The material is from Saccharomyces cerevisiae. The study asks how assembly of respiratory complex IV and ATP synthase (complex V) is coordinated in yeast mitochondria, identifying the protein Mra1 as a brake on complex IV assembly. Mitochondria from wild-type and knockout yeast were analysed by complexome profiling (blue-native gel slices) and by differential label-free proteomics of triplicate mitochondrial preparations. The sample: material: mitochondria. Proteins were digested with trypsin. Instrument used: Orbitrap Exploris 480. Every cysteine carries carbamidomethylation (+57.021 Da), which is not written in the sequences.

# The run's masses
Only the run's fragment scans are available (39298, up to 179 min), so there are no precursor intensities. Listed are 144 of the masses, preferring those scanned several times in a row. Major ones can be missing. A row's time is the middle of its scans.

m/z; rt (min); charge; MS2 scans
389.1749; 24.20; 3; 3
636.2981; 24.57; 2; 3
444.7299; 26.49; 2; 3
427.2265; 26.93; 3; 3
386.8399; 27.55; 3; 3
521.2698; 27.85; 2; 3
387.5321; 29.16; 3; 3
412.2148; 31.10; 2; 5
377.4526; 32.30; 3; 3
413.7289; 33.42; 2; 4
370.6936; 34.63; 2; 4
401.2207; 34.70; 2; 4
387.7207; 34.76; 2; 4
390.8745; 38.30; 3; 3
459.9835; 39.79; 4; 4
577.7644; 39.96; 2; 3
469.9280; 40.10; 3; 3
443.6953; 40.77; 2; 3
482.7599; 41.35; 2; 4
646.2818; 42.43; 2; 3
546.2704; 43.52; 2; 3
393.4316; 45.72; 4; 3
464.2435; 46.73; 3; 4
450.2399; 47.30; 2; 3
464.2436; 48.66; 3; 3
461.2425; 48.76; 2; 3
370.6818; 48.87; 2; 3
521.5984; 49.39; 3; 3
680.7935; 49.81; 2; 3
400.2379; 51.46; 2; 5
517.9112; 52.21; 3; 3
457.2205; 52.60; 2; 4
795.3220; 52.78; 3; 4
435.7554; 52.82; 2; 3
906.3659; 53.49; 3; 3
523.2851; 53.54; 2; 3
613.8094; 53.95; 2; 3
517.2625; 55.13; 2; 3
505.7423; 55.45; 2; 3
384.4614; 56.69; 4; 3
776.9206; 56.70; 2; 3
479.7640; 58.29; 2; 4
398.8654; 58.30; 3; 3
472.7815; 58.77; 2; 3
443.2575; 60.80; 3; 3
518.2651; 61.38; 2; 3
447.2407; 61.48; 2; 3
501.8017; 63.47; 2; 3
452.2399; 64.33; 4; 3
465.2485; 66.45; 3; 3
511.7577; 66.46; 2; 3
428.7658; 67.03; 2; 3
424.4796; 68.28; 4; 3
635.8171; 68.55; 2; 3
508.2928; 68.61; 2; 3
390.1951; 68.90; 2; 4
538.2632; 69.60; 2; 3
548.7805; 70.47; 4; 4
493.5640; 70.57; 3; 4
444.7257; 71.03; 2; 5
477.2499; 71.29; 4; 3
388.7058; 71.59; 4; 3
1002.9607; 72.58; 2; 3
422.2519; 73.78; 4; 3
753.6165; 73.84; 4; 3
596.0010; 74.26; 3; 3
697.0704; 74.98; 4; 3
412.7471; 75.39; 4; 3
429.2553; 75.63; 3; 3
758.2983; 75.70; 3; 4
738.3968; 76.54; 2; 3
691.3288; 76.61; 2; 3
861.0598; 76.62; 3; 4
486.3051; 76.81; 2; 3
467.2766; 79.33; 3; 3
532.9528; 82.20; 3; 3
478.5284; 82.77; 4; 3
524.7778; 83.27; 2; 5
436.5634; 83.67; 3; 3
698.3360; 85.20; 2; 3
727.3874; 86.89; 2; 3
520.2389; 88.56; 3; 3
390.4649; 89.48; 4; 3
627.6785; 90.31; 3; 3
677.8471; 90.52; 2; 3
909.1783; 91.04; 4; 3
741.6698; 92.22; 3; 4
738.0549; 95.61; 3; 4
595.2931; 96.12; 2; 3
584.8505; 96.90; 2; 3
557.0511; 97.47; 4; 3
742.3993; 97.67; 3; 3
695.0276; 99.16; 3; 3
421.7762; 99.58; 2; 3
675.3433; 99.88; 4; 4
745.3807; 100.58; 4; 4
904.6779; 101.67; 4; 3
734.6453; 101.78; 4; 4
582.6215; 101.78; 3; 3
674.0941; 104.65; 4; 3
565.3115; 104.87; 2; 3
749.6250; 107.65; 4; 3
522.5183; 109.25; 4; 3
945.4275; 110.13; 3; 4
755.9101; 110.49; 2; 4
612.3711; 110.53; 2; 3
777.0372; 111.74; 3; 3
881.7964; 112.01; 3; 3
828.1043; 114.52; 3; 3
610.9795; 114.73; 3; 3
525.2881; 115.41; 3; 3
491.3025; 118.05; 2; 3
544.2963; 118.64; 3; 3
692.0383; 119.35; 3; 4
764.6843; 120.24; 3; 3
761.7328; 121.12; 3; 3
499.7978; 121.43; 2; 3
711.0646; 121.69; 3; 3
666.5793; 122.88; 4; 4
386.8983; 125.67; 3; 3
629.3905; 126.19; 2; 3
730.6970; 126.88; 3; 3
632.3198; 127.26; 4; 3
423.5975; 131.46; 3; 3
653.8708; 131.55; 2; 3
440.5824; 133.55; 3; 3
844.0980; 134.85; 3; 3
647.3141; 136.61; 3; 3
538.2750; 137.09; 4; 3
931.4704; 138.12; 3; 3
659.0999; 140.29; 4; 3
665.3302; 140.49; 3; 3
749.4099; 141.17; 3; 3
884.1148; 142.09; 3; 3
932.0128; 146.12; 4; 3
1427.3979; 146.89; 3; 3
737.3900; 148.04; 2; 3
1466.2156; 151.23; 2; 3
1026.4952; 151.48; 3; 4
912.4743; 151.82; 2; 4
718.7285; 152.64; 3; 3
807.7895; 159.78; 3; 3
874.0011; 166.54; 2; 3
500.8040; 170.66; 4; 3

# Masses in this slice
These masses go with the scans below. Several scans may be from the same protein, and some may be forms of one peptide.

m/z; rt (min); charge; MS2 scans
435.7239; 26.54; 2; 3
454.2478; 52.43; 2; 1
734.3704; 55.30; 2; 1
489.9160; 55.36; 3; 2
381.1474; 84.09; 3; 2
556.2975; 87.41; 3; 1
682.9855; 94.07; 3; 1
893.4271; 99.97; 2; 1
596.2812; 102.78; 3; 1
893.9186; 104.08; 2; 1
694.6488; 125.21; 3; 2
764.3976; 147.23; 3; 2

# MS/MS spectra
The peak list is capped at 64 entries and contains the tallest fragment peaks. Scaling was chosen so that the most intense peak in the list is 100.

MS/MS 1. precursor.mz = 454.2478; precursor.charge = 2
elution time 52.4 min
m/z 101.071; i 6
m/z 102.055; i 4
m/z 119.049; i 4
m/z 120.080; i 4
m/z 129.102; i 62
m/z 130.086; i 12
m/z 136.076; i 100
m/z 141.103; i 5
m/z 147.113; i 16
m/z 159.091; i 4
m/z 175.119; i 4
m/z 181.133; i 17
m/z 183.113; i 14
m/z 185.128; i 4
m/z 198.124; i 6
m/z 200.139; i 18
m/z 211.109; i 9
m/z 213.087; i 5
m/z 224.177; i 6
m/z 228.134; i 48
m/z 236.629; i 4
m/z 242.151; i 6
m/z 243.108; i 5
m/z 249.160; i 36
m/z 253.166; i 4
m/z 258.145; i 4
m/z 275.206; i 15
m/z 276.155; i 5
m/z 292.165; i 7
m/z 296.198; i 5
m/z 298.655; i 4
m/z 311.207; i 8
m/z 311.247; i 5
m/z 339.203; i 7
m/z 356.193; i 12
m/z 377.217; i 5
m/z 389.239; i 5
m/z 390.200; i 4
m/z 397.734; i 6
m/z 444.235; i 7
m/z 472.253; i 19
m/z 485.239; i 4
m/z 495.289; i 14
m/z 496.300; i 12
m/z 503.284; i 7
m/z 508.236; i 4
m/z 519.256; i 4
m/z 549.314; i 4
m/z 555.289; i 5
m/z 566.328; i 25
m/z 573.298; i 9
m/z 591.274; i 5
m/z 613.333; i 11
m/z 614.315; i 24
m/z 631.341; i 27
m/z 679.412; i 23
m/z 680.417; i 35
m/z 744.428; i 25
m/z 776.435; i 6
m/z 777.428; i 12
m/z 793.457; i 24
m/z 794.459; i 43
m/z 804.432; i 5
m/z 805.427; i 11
Peak assignments:
mz,ion
101.07,Q immonium
102.06,E immonium
129.10,y_1-H2O
130.09,y_1-NH3
136.08,Y immonium
147.11,y_1
249.16,a_2
258.15,y_2-H2O
276.16,y_2
356.19,internal LQN
377.22,a_3
389.24,y_3
503.28,y_4
519.26,b_4
613.33,y_5-H2O
614.32,y_5-NH3
631.34,y_5
744.43,y_6
Proposed peptide: YLQNIEK, 99%
From: MIOREX complex component 4 (MRX4, Q12467)

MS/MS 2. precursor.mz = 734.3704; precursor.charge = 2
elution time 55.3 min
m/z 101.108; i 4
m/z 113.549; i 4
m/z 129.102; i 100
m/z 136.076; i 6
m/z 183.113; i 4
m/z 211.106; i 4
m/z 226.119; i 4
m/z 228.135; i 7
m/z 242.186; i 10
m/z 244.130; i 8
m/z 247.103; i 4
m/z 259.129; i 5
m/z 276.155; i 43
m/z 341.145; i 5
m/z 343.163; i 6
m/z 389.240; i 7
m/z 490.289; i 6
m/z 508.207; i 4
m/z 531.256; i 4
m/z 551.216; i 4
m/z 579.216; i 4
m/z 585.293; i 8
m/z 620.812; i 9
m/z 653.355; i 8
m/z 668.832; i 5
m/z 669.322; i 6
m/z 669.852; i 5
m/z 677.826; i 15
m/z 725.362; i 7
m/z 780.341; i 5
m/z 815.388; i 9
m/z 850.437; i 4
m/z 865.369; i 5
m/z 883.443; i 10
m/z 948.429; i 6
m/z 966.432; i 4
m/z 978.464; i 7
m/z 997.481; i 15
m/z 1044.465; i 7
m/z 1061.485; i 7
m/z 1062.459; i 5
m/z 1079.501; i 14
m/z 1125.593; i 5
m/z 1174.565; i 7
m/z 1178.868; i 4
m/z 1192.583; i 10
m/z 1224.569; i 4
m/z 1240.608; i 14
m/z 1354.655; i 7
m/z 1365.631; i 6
Peak assignments:
mz,ion
101.11,K immonium
136.08,Y immonium
211.11,b_2-NH3
228.14,b_2
242.19,internal LK
244.13,internal DK
259.13,y_2-NH3
276.16,y_2
343.16,b_3
389.24,y_3
490.29,y_4
508.21,internal NTEY
531.26,b_9-H2O++
585.29,b_5
620.81,y_10++
653.36,y_5
668.83,y_11-H2O++
669.32,b_6-NH3
677.83,y_11++
725.36,precursor-H2O++
815.39,b_7
883.44,y_7
978.46,b_8
997.48,y_8
1061.49,b_9-H2O
1062.46,b_9-NH3
1079.50,b_9
1125.59,y_9
1174.57,b_10-H2O
1192.58,b_10
1240.61,y_10
1354.66,y_11
Proposed peptide: INDKNTEYTLKE, 99%
From: MIOREX complex component 9 (MRX9, Q07349)

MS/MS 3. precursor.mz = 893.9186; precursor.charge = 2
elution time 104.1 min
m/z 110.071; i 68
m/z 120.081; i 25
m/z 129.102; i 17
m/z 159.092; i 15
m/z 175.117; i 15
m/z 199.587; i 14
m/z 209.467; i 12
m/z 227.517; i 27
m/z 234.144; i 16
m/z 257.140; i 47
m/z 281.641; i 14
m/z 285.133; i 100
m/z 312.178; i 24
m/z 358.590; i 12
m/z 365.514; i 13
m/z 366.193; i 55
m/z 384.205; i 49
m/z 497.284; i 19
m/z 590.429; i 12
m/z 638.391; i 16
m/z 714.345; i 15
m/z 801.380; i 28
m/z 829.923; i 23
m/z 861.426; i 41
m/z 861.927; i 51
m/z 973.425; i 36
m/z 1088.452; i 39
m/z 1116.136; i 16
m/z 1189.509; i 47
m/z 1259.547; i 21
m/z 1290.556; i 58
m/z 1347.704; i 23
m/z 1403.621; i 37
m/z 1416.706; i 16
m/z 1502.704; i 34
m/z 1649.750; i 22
Peak assignments:
mz,ion
110.07,H immonium
120.08,F immonium
129.10,y_1-H2O
234.14,y_2
257.14,a_2
285.13,b_2
366.19,b_3-H2O
384.21,b_3
497.28,b_4
714.35,y_6
801.38,y_7
973.43,y_9
1088.45,y_10
1189.51,y_11
1259.55,b_12
1290.56,y_12
1403.62,y_13
1502.70,y_14
1649.75,y_15
Proposed peptide: HFVITTN(deam)GDSGEFFSK, 99%
From: MIOREX complex component 9 (MRX9, Q07349)

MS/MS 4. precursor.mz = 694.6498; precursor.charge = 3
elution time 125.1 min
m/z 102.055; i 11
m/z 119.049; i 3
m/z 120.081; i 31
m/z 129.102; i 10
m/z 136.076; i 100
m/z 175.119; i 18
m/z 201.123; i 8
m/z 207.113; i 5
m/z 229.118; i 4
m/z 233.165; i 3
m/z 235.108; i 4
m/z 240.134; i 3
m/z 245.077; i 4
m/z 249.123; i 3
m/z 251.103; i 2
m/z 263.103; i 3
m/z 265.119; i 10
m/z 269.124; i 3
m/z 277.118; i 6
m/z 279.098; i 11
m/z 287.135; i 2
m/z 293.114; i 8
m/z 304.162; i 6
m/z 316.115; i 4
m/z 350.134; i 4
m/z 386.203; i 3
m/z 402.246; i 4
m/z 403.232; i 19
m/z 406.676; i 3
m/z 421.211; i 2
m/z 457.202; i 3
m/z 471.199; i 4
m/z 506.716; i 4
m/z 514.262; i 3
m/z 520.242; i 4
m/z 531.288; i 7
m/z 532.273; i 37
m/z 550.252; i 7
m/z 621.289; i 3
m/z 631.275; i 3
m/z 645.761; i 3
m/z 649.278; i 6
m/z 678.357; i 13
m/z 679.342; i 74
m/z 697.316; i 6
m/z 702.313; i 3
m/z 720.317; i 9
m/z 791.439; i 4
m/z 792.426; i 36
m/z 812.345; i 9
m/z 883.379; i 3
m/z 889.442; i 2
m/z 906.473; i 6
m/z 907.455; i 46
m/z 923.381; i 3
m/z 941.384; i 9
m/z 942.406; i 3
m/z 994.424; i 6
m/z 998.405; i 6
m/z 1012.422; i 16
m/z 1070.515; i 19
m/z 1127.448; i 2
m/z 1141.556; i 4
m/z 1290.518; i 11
Peak assignments: no assignments
Proposed peptide: unknown

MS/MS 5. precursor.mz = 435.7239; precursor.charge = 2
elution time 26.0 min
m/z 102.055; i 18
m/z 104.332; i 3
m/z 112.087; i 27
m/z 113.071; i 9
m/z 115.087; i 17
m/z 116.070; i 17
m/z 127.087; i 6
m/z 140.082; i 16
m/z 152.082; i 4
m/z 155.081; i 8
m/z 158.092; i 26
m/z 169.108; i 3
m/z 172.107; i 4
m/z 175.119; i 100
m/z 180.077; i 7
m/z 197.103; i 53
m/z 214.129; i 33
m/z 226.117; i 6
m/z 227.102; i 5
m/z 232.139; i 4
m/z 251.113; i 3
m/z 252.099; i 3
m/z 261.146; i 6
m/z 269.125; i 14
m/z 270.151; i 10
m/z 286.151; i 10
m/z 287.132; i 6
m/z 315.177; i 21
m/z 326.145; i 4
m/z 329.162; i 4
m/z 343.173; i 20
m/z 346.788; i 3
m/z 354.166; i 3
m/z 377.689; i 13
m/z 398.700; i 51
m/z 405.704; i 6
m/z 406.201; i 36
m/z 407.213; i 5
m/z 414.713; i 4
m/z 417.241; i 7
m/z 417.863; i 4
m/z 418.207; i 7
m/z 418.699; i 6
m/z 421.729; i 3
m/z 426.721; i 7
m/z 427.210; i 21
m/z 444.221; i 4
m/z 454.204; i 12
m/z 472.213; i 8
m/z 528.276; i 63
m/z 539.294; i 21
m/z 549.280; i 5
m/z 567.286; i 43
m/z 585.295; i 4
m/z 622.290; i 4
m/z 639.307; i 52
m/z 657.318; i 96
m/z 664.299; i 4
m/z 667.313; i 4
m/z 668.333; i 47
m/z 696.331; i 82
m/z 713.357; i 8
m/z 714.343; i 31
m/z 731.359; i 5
Peak assignments:
mz,ion
112.09,R-NH3 immonium
158.09,y_1-NH3
175.12,y_1
269.13,y_2-NH3
286.15,y_2
326.15,y_3-NH3
343.17,y_3
426.72,precursor-H2O++
427.21,precursor-NH3++
528.28,b_4
567.29,b_5-H2O
585.30,b_5
668.33,a_6
696.33,b_6
714.34,y_6
Proposed peptide: RHHPGE(-h2o)R, 80%
From: Lysophospholipid acyltransferase (ALE1, Q08548), if the peptide is right

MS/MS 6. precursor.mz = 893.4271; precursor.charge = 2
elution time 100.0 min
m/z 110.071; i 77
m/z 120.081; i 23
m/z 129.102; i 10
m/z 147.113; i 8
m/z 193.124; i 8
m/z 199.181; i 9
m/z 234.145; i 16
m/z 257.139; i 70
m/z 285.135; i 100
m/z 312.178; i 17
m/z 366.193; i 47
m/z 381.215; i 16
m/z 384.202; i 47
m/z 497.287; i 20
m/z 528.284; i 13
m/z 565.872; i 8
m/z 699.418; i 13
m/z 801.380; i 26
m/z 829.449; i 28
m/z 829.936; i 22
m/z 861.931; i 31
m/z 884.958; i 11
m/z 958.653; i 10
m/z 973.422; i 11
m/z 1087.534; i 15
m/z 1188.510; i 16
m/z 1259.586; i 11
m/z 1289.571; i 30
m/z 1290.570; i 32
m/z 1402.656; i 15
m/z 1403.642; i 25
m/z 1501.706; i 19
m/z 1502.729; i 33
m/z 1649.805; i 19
Relative to scan 3, this peptide measures about 0.98 Da lighter. The peaks in common include that scan's b_2, b_3, b_4, y_2, y_7 and y_9. Moved by the same mass: scan 3's y_11 to 1188.51, y_12 to 1289.57, y_13 to 1402.66, y_14 to 1501.71.
Peak assignments:
mz,ion
110.07,H immonium
120.08,F immonium
129.10,y_1-H2O
147.11,y_1
234.15,y_2
257.14,a_2
285.14,b_2
366.19,b_3-H2O
381.22,y_3
384.20,b_3
497.29,b_4
528.28,y_4
801.38,y_7
973.42,y_9
1188.51,y_11
1289.57,y_12
1290.57,y_12 isotope
1402.66,y_13
1501.71,y_14
Proposed peptide: HFVITTNGDSGEFFSK, 99%
From: MIOREX complex component 9 (MRX9, Q07349)

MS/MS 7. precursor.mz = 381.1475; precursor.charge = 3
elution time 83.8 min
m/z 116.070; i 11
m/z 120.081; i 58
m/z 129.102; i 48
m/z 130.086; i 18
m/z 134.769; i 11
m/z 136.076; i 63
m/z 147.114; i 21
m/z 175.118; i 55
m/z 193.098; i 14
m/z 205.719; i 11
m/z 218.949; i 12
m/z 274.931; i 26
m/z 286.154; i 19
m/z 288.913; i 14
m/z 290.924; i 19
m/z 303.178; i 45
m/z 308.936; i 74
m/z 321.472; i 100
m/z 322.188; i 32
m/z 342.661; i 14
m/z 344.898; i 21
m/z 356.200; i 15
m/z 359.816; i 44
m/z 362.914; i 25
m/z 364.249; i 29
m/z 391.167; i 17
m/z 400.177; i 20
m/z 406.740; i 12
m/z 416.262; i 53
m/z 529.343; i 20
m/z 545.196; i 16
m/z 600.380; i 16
Peak assignments: no assignments
Proposed peptide: unassigned

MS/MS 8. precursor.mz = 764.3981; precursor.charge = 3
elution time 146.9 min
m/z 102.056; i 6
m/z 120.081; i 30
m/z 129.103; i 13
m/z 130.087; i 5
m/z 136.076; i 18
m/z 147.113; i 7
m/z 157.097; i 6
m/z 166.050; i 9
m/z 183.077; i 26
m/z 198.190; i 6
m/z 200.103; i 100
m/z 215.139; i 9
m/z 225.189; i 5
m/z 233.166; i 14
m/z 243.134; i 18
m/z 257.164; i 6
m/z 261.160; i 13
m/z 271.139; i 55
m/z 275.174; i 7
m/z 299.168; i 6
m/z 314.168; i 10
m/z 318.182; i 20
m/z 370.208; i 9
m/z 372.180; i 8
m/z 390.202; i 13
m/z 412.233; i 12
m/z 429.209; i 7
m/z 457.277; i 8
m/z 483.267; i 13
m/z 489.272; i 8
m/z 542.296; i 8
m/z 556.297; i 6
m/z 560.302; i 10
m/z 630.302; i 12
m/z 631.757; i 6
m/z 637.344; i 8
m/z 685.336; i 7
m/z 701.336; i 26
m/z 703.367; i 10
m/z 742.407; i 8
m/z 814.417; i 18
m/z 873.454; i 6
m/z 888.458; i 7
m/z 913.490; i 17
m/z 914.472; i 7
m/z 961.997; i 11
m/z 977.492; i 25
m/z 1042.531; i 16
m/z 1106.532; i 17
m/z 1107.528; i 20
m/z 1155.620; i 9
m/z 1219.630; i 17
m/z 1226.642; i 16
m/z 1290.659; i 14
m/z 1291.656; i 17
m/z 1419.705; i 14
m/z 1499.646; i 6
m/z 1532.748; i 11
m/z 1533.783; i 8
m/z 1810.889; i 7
Peak assignments:
mz,ion
102.06,E immonium
120.08,F immonium
129.10,y_1-H2O
130.09,y_1-NH3
136.08,Y immonium
147.11,y_1
183.08,b_2-NH3
200.10,b_2
215.14,internal IE-CO
233.17,internal FI-CO
243.13,internal IE
257.16,y_2-H2O
261.16,internal FI
271.14,b_3
275.17,y_2
318.18,internal AVF
370.21,b_4
372.18,internal ELE
390.20,internal FIE
412.23,y_3
483.27,y_4
489.27,internal VFIE
630.30,y_5
637.34,y_6-CH4SO
701.34,y_6
814.42,y_7
913.49,y_8-CH4SO
977.49,y_8
1042.53,y_9-CH4SO
1106.53,y_9
1107.53,y_9 isotope
1155.62,y_10-CH4SO
1219.63,y_10
1290.66,y_11
1291.66,y_11 isotope
1419.71,y_12
1532.75,y_13
Proposed peptide: AQAVFIELEALEYLAM(ox)AHQK, 99%
From: Large ribosomal subunit protein uL4m (YML6, P51998)

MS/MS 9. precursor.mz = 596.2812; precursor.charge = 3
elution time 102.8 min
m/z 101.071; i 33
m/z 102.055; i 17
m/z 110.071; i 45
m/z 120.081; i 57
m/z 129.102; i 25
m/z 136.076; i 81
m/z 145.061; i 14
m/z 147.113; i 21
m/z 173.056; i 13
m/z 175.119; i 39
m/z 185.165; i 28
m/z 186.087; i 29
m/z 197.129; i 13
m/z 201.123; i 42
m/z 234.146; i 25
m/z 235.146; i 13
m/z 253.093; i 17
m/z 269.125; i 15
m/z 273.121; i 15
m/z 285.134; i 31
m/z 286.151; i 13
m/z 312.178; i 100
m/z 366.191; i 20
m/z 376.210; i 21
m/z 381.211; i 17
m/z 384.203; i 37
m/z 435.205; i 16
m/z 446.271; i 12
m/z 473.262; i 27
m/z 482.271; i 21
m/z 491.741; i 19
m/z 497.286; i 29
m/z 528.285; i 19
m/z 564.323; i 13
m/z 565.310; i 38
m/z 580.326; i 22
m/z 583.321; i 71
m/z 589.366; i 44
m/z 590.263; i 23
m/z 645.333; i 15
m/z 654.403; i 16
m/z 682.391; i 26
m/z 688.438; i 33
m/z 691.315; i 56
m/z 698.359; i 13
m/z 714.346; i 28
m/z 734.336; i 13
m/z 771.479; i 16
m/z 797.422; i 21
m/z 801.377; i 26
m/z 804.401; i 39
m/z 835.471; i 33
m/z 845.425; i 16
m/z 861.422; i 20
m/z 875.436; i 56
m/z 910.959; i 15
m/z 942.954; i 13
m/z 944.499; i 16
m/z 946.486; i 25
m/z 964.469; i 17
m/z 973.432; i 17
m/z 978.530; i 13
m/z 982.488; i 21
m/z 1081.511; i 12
The same neutral mass as scan 3, in a different charge state. Recurring here: that scan's b_2, b_3, b_4, y_2, y_6, y_7 and y_9.
Peak assignments:
mz,ion
102.06,E immonium
110.07,H immonium
120.08,F immonium
129.10,y_1-H2O
147.11,y_1
234.15,y_2
285.13,b_2
366.19,b_3-H2O
381.21,y_3
384.20,b_3
497.29,b_4
528.29,y_4
580.33,b_5-H2O
714.35,y_6
801.38,y_7
973.43,y_9
Proposed peptide: HFVITTN(deam)GDSGEFFSK, 95%
From: MIOREX complex component 9 (MRX9, Q07349)

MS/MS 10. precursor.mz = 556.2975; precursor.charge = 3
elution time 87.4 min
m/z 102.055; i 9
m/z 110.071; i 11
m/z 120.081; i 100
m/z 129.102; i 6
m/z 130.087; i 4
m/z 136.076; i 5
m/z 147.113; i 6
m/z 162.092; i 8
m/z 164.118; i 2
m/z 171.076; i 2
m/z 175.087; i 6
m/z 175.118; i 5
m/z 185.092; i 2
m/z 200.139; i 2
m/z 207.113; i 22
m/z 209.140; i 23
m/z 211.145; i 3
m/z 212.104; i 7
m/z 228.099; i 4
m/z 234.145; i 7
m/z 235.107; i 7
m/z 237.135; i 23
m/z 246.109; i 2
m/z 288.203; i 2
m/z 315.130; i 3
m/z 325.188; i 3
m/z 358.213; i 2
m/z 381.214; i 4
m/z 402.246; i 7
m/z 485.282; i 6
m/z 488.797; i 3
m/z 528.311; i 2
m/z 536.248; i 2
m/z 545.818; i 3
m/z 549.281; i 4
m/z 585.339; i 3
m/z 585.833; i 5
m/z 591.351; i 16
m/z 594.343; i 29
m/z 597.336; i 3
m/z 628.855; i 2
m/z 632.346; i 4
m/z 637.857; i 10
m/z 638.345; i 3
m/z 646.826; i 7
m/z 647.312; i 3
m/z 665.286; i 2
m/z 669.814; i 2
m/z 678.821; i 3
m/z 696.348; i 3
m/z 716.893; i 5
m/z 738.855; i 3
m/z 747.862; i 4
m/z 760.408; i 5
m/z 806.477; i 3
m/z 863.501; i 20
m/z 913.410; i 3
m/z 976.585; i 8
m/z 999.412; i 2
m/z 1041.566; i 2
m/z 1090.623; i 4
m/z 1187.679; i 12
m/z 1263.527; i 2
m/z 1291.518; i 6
Peak assignments:
mz,ion
120.08,F immonium
129.10,y_1-H2O
130.09,y_1-NH3
147.11,y_1
185.09,internal SP
207.11,a_2
211.15,internal PL
212.10,internal PN
228.10,internal SGT-H2O
234.15,y_2
235.11,b_2
246.11,internal SGT
325.19,internal PNL
358.21,internal PLF
381.21,y_3
488.80,y_9++
545.82,y_10++
585.34,y_11-H2O++
585.83,y_11-NH3++
591.35,y_5
594.34,y_11++
597.34,internal PNLGSK
628.86,y_12-H2O++
637.86,y_12++
716.89,y_14++
760.41,y_15++
806.48,y_7
863.50,y_8
976.59,y_9
1090.62,y_10
1187.68,y_11
Proposed peptide: FSGTSPNLGSKPLFSK, 99%
From: Mitochondrial membrane protein FMP33 (FMP33, P46998)

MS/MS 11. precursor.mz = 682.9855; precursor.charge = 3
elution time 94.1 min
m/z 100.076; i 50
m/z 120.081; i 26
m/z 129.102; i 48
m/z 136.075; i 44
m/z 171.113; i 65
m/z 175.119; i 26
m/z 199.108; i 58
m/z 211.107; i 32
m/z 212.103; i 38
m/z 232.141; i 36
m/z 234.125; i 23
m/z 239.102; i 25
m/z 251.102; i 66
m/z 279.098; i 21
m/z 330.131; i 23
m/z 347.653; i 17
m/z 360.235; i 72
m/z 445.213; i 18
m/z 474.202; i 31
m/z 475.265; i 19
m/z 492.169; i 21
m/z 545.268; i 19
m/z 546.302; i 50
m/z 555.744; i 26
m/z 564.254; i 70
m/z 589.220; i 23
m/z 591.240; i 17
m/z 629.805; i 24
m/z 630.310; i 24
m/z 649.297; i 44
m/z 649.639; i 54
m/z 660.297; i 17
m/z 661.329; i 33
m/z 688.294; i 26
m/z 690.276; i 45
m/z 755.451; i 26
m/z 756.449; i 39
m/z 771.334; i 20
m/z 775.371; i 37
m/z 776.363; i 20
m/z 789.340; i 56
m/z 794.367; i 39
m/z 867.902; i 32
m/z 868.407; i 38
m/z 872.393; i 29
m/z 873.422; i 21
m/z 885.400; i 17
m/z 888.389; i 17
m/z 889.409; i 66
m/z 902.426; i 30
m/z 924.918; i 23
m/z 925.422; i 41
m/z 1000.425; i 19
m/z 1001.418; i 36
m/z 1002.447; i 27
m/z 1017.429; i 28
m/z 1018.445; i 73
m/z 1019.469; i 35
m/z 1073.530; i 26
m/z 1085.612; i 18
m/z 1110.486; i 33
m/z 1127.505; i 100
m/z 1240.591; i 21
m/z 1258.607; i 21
Peak assignments: no assignments
Proposed peptide: none found

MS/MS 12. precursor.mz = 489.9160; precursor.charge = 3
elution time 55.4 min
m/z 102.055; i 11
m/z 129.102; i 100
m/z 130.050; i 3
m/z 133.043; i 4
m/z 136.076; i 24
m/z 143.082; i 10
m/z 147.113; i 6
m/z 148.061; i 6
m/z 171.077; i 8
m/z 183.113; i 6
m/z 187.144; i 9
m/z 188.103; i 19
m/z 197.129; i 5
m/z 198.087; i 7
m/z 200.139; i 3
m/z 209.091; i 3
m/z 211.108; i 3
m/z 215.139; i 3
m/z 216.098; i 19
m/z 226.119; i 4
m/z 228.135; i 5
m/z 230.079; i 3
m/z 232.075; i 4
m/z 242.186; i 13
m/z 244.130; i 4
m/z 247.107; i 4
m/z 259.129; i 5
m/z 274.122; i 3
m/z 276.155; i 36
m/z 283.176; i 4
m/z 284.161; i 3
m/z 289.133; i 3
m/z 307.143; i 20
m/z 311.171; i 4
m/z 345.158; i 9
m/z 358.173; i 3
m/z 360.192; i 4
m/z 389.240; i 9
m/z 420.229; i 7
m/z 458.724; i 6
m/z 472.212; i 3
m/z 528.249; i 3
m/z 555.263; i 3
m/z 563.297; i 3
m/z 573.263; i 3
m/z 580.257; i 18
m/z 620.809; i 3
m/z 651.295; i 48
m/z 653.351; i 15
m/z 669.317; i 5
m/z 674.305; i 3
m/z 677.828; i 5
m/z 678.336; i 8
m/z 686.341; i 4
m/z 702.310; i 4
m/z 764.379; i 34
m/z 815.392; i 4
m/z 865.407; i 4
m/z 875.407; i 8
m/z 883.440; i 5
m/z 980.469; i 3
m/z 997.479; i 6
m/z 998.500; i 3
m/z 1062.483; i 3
Same neutral mass as scan 2, at another charge and at about the same time. Shared peaks include scan 2's b_7, y_2, y_3, y_5, y_7, y_8, y_10++ and y_11++.
Peak assignments:
mz,ion
102.06,E immonium
130.05,y_1-H2O
136.08,Y immonium
148.06,y_1
200.14,a_2
211.11,b_2-NH3
228.14,b_2
259.13,y_2-NH3
276.16,y_2
358.17,internal NDK
389.24,y_3
472.21,internal NDKN
563.30,y_9++
620.81,y_10++
653.35,y_5
669.32,b_6-NH3
677.83,y_11++
686.34,b_6
764.38,y_6-H2O
815.39,b_7
883.44,y_7
997.48,y_8
1062.48,b_9-NH3
Proposed peptide: INDKNTEYTLKE, 99%
From: MIOREX complex component 9 (MRX9, Q07349)

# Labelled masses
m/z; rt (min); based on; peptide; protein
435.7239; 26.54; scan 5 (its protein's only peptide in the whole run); RHHPGE(-h2o)R (uncertain); ALE1, if the peptide is right (rests on one peptide)
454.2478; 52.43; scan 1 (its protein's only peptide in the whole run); YLQNIEK; MRX4 (rests on one peptide)
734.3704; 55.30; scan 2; INDKNTEYTLKE; MRX9
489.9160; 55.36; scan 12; INDKNTEYTLKE; MRX9
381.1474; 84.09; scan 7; unlabelled; -
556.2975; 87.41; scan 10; FSGTSPNLGSKPLFSK; FMP33
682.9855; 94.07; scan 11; unlabelled; -
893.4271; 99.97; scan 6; HFVITTNGDSGEFFSK; MRX9
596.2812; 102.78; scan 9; HFVITTN(deam)GDSGEFFSK; MRX9
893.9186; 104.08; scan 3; HFVITTN(deam)GDSGEFFSK; MRX9
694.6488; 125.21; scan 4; unlabelled; -
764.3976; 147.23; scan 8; AQAVFIELEALEYLAM(ox)AHQK; YML6

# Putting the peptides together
- Scans 2, 3, 6, 9 and 12: 2 peptides of MIOREX complex component 9 (MRX9, Q07349). These scans cover residues 388-403 and 409-420 of its 420 residues.